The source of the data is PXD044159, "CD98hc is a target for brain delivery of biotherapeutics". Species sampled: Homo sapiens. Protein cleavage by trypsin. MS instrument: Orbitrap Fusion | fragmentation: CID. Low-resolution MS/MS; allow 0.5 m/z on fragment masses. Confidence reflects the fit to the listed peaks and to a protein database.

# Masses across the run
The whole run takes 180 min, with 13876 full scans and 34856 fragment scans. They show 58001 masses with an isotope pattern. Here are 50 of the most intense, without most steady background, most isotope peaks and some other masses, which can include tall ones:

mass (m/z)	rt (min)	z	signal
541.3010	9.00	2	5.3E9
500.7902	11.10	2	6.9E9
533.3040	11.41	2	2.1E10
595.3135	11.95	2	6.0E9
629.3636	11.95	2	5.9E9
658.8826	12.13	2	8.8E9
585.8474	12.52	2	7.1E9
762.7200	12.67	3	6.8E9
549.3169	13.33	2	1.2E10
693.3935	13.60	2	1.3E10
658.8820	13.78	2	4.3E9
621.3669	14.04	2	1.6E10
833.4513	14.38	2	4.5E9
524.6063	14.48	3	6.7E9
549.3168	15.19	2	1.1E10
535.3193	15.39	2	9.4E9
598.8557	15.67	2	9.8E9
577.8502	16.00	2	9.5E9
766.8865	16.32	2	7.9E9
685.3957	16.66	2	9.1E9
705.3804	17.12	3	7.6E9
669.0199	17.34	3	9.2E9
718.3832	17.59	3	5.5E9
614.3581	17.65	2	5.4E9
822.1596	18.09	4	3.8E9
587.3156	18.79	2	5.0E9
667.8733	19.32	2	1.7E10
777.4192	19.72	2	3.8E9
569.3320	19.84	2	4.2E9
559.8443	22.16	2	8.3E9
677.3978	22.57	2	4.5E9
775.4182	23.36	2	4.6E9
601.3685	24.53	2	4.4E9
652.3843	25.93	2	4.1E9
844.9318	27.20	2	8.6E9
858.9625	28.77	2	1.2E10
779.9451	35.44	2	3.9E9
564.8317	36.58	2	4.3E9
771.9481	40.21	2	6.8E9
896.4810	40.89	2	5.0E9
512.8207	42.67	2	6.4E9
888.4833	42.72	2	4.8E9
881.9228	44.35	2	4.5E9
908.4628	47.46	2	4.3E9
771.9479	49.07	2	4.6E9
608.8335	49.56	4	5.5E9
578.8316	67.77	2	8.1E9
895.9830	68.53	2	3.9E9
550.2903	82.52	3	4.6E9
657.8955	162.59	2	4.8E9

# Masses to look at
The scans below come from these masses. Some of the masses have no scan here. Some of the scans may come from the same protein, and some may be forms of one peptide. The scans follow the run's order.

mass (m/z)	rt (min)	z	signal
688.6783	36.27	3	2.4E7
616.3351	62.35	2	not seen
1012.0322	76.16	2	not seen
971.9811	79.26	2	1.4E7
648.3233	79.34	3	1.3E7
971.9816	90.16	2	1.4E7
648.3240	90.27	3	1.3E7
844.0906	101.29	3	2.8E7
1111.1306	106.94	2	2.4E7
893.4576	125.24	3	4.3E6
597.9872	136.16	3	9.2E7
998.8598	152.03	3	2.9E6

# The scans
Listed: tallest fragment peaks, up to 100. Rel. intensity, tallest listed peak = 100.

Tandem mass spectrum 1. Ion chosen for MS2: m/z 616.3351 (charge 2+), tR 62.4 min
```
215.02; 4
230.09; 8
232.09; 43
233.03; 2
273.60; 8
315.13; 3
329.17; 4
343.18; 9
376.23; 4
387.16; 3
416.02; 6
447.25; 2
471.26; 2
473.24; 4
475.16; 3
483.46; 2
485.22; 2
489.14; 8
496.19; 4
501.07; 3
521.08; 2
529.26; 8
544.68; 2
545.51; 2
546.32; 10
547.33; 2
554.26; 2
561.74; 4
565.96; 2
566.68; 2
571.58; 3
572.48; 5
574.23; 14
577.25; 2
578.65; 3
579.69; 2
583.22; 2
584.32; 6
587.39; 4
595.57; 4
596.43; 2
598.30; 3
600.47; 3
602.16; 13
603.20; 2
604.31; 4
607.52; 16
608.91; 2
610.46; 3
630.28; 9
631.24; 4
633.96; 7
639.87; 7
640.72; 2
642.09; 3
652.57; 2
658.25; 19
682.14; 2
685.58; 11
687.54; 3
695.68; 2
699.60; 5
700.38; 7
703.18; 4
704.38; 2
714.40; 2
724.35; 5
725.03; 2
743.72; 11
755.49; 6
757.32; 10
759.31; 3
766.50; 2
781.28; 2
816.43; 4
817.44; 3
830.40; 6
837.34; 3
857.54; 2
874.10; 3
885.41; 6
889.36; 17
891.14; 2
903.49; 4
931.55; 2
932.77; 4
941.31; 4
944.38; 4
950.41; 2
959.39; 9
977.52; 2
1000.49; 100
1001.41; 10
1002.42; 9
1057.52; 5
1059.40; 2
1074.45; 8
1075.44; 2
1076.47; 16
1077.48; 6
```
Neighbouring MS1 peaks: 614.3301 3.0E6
Match: [+229.1629]-LWEVQDGR (secure, 99%)
Protein: UMP-CMP kinase 2, mitochondrial (CMPK2, Q5EBM0)
Peak assignments:
m/z 1000.49: b_6
m/z 232.09: y_2
m/z 658.25: b_3
m/z 889.36: y_7
m/z 607.52: precursor-18^2+
m/z 574.23: y_5
m/z 757.32: b_4
m/z 1001.41: b_6 M+1
m/z 343.18: b_1
m/z 630.28: a_3
m/z 529.26: b_2
m/z 885.41: b_5
m/z 1057.52: b_7
m/z 215.02: y_2-17
m/z 703.18: y_6
m/z 329.17: y_3-18
m/z 475.16: y_4
m/z 315.13: a_1
m/z 704.38: y_6 M+1

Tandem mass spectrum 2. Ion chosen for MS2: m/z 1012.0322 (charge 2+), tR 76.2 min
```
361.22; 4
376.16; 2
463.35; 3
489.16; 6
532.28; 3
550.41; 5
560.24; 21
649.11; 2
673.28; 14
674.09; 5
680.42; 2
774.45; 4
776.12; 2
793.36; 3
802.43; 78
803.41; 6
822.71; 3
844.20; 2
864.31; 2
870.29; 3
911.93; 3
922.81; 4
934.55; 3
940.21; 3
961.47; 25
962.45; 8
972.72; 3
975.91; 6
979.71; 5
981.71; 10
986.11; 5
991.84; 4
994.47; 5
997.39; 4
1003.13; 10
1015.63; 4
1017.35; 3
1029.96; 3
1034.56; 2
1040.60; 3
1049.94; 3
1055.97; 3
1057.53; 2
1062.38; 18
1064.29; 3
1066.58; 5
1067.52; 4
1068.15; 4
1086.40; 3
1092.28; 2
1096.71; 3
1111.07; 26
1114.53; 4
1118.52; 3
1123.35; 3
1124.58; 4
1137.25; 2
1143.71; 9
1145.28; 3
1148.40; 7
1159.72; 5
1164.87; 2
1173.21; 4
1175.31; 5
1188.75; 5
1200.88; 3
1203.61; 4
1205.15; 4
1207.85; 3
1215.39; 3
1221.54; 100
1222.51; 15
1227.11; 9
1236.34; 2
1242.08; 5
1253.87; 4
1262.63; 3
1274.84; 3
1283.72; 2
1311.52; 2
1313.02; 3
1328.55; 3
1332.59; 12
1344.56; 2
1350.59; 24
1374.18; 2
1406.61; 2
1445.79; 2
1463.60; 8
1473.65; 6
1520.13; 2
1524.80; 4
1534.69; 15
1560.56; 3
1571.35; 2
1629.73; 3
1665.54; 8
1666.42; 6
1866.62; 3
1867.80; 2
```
Match: [+229.1629]-MQALEPYPANESSK[+229.1629] (secure, 99%)
Protein: mRNA cap guanine-N(7) methyltransferase (RNMT, O43148)
Peak assignments:
m/z 1221.54: y_9
m/z 802.43: b_5
m/z 961.47: y_7
m/z 1350.59: y_10
m/z 560.24: b_3
m/z 1062.38: b_7
m/z 1534.69: y_12
m/z 1222.51: y_9 M+1
m/z 673.28: b_4
m/z 1332.59: y_10-18
m/z 1003.13: precursor-18^2+
m/z 1463.60: y_11
m/z 962.45: y_7 M+1
m/z 803.41: b_5 M+1
m/z 489.16: b_2
m/z 1473.65: b_11
m/z 674.09: b_4 M+1
m/z 774.45: a_5
m/z 361.22: b_1
m/z 1124.58: y_8
m/z 1203.61: y_9-18
m/z 793.36: y_5
m/z 463.35: y_2
m/z 1629.73: b_13-18
m/z 376.16: y_1
m/z 1344.56: b_10
m/z 864.31: y_6

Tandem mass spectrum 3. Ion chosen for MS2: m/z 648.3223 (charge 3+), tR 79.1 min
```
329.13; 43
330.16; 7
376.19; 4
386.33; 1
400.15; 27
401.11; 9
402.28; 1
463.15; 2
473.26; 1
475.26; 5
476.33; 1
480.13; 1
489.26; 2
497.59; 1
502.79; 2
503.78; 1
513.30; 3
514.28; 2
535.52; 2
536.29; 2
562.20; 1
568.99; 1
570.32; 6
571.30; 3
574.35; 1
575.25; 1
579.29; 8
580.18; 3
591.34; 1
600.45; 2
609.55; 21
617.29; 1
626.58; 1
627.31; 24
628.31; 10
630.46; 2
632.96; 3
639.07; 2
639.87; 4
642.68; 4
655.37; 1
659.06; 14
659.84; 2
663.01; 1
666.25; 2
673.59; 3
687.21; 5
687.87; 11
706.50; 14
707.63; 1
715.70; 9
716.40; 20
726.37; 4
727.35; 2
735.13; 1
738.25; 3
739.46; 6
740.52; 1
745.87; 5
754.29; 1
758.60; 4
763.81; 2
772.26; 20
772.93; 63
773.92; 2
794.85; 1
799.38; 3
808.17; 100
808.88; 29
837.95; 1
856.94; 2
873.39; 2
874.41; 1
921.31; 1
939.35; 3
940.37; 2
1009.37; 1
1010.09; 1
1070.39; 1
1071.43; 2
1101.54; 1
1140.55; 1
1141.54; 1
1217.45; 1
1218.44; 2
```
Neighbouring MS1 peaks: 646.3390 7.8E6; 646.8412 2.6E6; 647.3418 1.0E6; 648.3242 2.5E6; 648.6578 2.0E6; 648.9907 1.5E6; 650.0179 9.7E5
Match: [+229.1629]-SYVSSGEMM[+15.9949]VGGLAPGR (secure, 98%)
Protein: Glial fibrillary acidic protein (GFAP, P14136)
Peak assignments:
m/z 808.17: b_14^2+
m/z 329.13: y_3
m/z 400.15: y_4
m/z 627.31: y_7
m/z 609.55: b_9^2+
m/z 772.26: b_13^2+
m/z 659.06: b_10^2+
m/z 628.31: y_7 M+1
m/z 715.70: b_12^2+
m/z 401.11: y_4 M+1
m/z 579.29: b_3
m/z 570.32: y_6
m/z 687.21: b_11^2+
m/z 726.37: y_8
m/z 939.35: b_7
m/z 513.30: y_5
m/z 580.18: b_3 M+1
m/z 666.25: b_4
m/z 502.79: y_10^2+
m/z 727.35: y_8 M+1
m/z 940.37: b_7 M+1

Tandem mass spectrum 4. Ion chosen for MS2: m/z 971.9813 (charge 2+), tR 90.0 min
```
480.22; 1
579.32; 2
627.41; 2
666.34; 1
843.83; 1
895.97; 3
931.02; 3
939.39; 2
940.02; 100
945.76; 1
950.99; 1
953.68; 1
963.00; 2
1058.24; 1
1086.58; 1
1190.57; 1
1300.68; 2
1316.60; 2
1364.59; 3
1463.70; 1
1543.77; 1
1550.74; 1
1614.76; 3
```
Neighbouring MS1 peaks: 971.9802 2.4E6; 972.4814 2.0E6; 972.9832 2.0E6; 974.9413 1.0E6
Same neutral mass as scan 3, at another charge, but 11 min later. A modification may sit on another residue here, which would move the fragments between the two sites. Shared peaks include scan 3's b_3, b_4, b_7 and y_7.
Match: [+229.1629]-SYVSSGEM[+15.9949]MVGGLAPGR (favoured, 80%); else [+229.1629]-SYVSSGEMM[+15.9949]VGGLAPGR (outside chance, 10%)
Positional isomers that this scan does not fully resolve.
Protein: Glial fibrillary acidic protein (GFAP, P14136)
Peak assignments (top candidate):
m/z 1614.76: b_14
m/z 1364.59: y_14
m/z 939.39: b_7
m/z 579.32: b_3
m/z 627.41: y_7
m/z 1316.60: b_10
m/z 480.22: b_2
m/z 1543.77: b_13
m/z 666.34: b_4
m/z 1086.58: b_8

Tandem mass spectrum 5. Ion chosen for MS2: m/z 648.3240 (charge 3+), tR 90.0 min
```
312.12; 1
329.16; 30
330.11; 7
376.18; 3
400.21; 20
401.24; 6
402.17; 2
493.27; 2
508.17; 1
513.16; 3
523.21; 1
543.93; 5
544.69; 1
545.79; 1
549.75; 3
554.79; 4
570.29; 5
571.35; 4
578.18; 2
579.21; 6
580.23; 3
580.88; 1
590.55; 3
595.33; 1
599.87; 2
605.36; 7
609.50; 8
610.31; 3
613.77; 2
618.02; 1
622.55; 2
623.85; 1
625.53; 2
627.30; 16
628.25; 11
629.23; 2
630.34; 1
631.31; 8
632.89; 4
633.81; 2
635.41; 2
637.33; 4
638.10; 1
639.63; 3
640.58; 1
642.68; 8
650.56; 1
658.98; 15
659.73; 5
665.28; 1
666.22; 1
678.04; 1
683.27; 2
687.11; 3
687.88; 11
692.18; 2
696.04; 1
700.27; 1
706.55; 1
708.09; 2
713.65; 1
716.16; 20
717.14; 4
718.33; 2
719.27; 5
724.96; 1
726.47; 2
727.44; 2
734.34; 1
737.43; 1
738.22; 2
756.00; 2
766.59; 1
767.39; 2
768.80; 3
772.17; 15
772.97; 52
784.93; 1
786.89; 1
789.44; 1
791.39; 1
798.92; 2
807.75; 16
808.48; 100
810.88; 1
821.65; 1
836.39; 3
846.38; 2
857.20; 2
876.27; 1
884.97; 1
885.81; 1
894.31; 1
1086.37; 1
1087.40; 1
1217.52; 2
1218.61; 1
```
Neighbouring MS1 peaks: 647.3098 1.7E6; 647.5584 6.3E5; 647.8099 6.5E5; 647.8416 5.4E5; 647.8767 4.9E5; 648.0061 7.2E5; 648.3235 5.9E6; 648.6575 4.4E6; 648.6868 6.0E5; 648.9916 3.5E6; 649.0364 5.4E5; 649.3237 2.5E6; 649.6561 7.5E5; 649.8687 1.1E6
Same precursor as scan 3, but 11 min later. A modification may sit on another residue here, which would move the fragments between the two sites. Recurring here: that scan's b_13^2+, b_14^2+, y_3, y_4, y_5, y_6, y_7 and y_8.
Match: [+229.1629]-SYVSSGEM[+15.9949]MVGGLAPGR (probable, 95%)
Protein: Glial fibrillary acidic protein (GFAP, P14136)
Peak assignments:
m/z 329.16: y_3
m/z 716.16: b_12^2+
m/z 400.21: y_4
m/z 627.30: y_7
m/z 807.75: b_14^2+
m/z 772.17: b_13^2+
m/z 658.98: b_10^2+
m/z 642.68: precursor-18^3+
m/z 401.24: y_4 M+1
m/z 579.21: b_3
m/z 543.93: b_8^2+
m/z 570.29: y_6
m/z 513.16: y_5
m/z 798.92: b_14-18^2+
m/z 726.47: y_8

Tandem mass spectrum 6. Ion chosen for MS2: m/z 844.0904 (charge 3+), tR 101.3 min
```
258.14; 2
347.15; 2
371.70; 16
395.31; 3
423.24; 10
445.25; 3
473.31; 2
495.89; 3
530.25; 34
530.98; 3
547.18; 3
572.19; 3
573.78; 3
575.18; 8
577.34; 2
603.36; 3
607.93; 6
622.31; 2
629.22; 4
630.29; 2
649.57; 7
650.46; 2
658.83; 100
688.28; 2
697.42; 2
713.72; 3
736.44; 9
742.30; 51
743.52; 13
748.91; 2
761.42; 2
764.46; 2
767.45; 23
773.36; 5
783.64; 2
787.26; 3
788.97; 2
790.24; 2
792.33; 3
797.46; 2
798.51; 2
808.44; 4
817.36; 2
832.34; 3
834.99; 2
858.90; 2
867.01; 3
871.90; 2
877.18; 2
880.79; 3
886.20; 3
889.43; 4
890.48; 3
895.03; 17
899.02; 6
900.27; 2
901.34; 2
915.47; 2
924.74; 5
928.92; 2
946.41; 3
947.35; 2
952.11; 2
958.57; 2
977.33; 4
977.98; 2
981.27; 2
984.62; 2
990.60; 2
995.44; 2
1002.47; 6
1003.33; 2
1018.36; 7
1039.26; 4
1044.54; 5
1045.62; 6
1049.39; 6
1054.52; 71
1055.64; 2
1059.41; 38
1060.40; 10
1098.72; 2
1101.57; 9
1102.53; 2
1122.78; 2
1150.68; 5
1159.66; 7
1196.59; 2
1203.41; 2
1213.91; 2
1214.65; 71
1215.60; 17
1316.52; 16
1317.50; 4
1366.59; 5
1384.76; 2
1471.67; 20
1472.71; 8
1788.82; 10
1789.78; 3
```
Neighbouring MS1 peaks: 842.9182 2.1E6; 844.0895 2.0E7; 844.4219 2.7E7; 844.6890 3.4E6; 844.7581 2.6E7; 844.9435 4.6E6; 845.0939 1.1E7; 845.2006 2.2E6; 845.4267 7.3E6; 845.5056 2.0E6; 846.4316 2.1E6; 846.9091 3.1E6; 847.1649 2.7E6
Match: no confident match

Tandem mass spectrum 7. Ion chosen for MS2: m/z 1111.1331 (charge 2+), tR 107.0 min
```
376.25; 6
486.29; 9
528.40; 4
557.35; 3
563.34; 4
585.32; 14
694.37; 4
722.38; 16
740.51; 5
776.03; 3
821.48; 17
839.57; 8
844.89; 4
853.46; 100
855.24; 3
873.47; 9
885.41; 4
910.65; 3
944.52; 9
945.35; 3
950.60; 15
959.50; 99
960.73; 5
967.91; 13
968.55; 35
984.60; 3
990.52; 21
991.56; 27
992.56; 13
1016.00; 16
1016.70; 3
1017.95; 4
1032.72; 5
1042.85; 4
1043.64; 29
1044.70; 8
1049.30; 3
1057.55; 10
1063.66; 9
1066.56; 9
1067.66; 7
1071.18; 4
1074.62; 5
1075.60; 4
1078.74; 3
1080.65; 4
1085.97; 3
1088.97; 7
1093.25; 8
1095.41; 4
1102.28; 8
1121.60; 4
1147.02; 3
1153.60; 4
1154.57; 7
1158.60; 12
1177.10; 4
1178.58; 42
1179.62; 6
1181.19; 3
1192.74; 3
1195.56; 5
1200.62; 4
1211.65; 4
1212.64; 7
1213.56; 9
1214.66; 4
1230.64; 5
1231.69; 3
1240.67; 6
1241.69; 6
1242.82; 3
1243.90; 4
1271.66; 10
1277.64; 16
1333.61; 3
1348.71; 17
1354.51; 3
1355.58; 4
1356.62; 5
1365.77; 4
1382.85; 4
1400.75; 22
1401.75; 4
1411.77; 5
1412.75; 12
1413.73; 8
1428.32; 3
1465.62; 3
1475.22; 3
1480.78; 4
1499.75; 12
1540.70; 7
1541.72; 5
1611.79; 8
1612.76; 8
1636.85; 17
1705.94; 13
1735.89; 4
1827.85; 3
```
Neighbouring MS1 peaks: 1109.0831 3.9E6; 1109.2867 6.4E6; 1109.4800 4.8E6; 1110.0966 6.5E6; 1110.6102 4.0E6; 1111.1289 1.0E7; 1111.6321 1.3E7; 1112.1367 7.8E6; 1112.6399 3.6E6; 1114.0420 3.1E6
Match: [+229.1629]-QQVHVELDVAK[+229.1629]PDLTA (secure, 99%)
Protein: Glial fibrillary acidic protein (GFAP, P14136)
Peak assignments:
m/z 853.46: b_11^2+
m/z 959.50: b_13^2+
m/z 1178.58: b_8
m/z 1043.64: y_8
m/z 1400.75: y_11
m/z 1636.85: y_13
m/z 1348.71: b_10
m/z 821.48: b_5
m/z 722.38: b_4
m/z 1016.00: b_14^2+
m/z 1277.64: b_9
m/z 950.60: b_6
m/z 585.32: b_3
m/z 1705.94: b_11
m/z 1499.75: y_12
m/z 1158.60: y_9
m/z 1271.66: y_10
m/z 944.52: y_7
m/z 873.47: y_6
m/z 1066.56: b_15^2+
m/z 486.29: b_2
m/z 1063.66: b_7
m/z 1044.70: y_8 M+1
m/z 1179.62: b_8 M+1
m/z 1401.75: y_11 M+1
m/z 1735.89: y_14
m/z 694.37: a_4
m/z 945.35: y_7 M+1
m/z 557.35: a_3

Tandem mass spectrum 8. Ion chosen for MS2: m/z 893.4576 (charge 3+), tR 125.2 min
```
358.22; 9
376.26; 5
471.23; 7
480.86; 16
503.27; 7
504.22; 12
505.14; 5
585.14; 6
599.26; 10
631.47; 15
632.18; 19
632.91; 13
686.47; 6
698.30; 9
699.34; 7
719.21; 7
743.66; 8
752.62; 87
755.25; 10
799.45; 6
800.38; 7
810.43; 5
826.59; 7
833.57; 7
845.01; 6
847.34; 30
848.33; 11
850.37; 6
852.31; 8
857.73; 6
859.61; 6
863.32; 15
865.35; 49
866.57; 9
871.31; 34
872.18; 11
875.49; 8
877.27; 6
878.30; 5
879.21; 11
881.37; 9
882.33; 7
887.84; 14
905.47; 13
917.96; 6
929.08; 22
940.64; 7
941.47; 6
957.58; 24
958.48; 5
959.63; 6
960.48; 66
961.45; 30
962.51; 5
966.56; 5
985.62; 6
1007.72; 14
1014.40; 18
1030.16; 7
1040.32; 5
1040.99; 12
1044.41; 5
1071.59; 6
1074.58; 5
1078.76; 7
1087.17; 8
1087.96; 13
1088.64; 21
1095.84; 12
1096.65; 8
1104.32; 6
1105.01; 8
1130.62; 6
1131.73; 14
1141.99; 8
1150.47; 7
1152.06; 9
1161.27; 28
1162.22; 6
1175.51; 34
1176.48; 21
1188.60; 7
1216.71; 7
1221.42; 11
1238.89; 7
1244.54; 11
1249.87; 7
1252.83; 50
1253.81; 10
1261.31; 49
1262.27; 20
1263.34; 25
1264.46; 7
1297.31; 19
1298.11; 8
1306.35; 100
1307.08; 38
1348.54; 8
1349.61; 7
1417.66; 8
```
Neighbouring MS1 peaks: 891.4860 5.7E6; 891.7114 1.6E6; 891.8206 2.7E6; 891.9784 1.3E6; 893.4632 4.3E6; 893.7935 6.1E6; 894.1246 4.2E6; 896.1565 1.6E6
Match: [+229.1629]-QLQSLTC[+57.0215]DLESLRGTNESLER (secure, 99%)
Protein: Glial fibrillary acidic protein (GFAP, P14136)
Peak assignments:
m/z 752.62: y_13^2+
m/z 1252.83: b_20^2+
m/z 1175.51: b_8
m/z 1161.27: y_20^2+
m/z 957.58: b_15-18^2+
m/z 1176.48: b_8 M+1
m/z 631.47: y_11^2+
m/z 1131.73: b_18^2+
m/z 905.47: y_8
m/z 1087.96: b_17^2+
m/z 1040.99: y_18^2+
m/z 504.22: y_4
m/z 599.26: b_3
m/z 358.22: b_1
m/z 1417.66: b_10
m/z 940.64: y_16^2+
m/z 471.23: b_2
m/z 799.45: b_5
m/z 686.47: b_4
m/z 505.14: y_4 M+1
m/z 966.56: b_15^2+

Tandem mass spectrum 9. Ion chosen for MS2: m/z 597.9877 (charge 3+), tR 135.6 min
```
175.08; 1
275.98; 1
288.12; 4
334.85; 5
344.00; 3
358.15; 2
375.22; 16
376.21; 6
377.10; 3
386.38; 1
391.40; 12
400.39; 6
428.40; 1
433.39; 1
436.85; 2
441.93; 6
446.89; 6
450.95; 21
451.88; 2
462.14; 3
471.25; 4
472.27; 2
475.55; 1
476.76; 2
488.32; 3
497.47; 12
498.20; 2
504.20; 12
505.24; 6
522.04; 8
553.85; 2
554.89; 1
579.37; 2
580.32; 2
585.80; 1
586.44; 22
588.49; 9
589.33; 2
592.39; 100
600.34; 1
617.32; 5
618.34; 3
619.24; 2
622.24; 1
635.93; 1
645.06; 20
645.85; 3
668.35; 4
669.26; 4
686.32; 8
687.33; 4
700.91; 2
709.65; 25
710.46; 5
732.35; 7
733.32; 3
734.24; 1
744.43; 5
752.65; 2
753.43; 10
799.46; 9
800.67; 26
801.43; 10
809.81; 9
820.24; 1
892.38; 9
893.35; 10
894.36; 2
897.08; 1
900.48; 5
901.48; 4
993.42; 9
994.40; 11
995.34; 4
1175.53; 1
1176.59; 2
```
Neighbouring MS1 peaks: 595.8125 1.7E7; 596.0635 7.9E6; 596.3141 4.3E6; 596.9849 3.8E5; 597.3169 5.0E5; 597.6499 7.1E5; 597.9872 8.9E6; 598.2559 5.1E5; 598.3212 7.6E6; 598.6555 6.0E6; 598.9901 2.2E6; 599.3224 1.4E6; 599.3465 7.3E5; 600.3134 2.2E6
Relative to scan 8, this peptide measures about 886.41 Da lighter. Shared peaks include scan 8's b_2, b_4 and b_5. Moved by the same mass, divided by the ion's charge: that scan's b_17^2+ to 645.06 (b_9^2+ here), b_20^2+ to 809.81 (b_12^2+ here), y_16^2+ to 497.47 (y_8^2+ here).
Match: [+229.1629]-QLQSLTC[+57.0215]DLESLR (secure, 99%)
Protein: Glial fibrillary acidic protein (GFAP, P14136)
Peak assignments:
m/z 592.39: precursor-18^3+
m/z 800.67: b_12-18^2+
m/z 709.65: b_10^2+
m/z 450.95: b_6^2+
m/z 645.06: b_9^2+
m/z 375.22: y_3
m/z 497.47: y_8^2+
m/z 504.20: y_4
m/z 892.38: y_7
m/z 993.42: y_8
m/z 588.49: b_8^2+ or y_10-18^2+
m/z 799.46: b_5
m/z 809.81: b_12^2+
m/z 522.04: b_7-18^2+
m/z 686.32: b_4
m/z 732.35: y_6
m/z 446.89: y_7^2+
m/z 617.32: y_5
m/z 900.48: b_6
m/z 668.35: b_4-18
m/z 471.25: b_2
m/z 288.12: y_2
m/z 687.33: b_4 M+1
m/z 733.32: y_6 M+1
m/z 488.32: y_8-18^2+
m/z 553.85: y_9^2+
m/z 472.27: b_2 M+1

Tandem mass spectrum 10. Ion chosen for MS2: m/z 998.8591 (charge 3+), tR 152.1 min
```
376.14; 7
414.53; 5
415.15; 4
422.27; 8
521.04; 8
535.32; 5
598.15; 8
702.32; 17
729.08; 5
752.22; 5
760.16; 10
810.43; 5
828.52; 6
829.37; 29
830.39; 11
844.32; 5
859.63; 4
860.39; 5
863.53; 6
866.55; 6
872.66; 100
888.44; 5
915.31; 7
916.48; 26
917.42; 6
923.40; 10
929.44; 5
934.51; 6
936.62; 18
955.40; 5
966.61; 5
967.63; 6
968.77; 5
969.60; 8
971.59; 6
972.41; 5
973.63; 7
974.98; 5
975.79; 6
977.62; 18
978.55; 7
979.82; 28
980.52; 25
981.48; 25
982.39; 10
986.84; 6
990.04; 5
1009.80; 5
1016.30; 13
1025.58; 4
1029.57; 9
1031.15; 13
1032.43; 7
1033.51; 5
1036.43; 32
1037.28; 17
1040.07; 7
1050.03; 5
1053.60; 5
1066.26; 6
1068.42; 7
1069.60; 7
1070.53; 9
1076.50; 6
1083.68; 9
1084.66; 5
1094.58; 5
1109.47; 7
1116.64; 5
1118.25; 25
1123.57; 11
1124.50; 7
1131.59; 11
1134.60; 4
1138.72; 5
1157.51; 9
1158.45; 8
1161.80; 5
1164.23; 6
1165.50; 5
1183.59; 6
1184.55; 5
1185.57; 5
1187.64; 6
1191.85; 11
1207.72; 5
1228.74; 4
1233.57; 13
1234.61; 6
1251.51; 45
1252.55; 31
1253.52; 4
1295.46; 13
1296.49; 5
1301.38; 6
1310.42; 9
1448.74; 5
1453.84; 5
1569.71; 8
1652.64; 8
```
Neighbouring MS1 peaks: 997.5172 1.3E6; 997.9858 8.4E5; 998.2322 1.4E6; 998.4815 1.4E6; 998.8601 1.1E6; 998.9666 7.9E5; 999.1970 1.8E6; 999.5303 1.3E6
Match: NEQQLFYISQPGSSVVTSLSPGEAVK[+229.1629] (probable, 90%)
Protein: Double-strand break repair protein MRE11 (MRE11, P49959)
Peak assignments:
m/z 872.66: y_16^2+
m/z 1251.51: b_10
m/z 1036.43: b_8
m/z 1252.55: b_10 M+1
m/z 829.37: y_6
m/z 979.82: y_18^2+
m/z 916.48: y_7
m/z 1118.25: y_20^2+
m/z 936.62: y_17^2+
m/z 1037.28: b_8 M+1
m/z 1031.15: b_19-18^2+
m/z 1233.57: b_10-18
m/z 830.39: y_6 M+1
m/z 1191.85: y_21^2+
m/z 1123.57: b_9
m/z 923.40: b_7
m/z 760.16: b_6
m/z 1029.57: y_8
m/z 1083.68: b_20^2+
m/z 1310.42: b_25^2+
m/z 1124.50: b_9 M+1
m/z 376.14: y_1
m/z 1040.07: b_19^2+
m/z 917.42: y_7 M+1
m/z 1234.61: b_10-18 M+1
m/z 1116.64: y_9
m/z 415.15: y_6^2+

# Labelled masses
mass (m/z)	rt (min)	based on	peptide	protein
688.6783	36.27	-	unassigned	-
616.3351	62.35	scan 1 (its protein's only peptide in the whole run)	[+229.1629]-LWEVQDGR	CMPK2 (rests on one peptide)
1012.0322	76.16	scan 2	[+229.1629]-MQALEPYPANESSK[+229.1629]	RNMT
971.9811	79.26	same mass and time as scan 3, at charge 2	[+229.1629]-SYVSSGEMM[+15.9949]VGGLAPGR	GFAP
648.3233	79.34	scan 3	[+229.1629]-SYVSSGEMM[+15.9949]VGGLAPGR	GFAP
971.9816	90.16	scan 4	[+229.1629]-SYVSSGEM[+15.9949]MVGGLAPGR (site uncertain)	GFAP
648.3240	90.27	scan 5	[+229.1629]-SYVSSGEM[+15.9949]MVGGLAPGR	GFAP
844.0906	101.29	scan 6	unassigned	-
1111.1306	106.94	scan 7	[+229.1629]-QQVHVELDVAK[+229.1629]PDLTA	GFAP
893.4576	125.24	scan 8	[+229.1629]-QLQSLTC[+57.0215]DLESLRGTNESLER	GFAP
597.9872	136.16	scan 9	[+229.1629]-QLQSLTC[+57.0215]DLESLR	GFAP
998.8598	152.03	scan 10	NEQQLFYISQPGSSVVTSLSPGEAVK[+229.1629]	MRE11

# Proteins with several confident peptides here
- Scans 3, 4, 5, 7, 8 and 9: 4 peptides of Glial fibrillary acidic protein (GFAP, P14136). These scans cover residues 13-29, 218-233 and 288-308 of its 432 residues.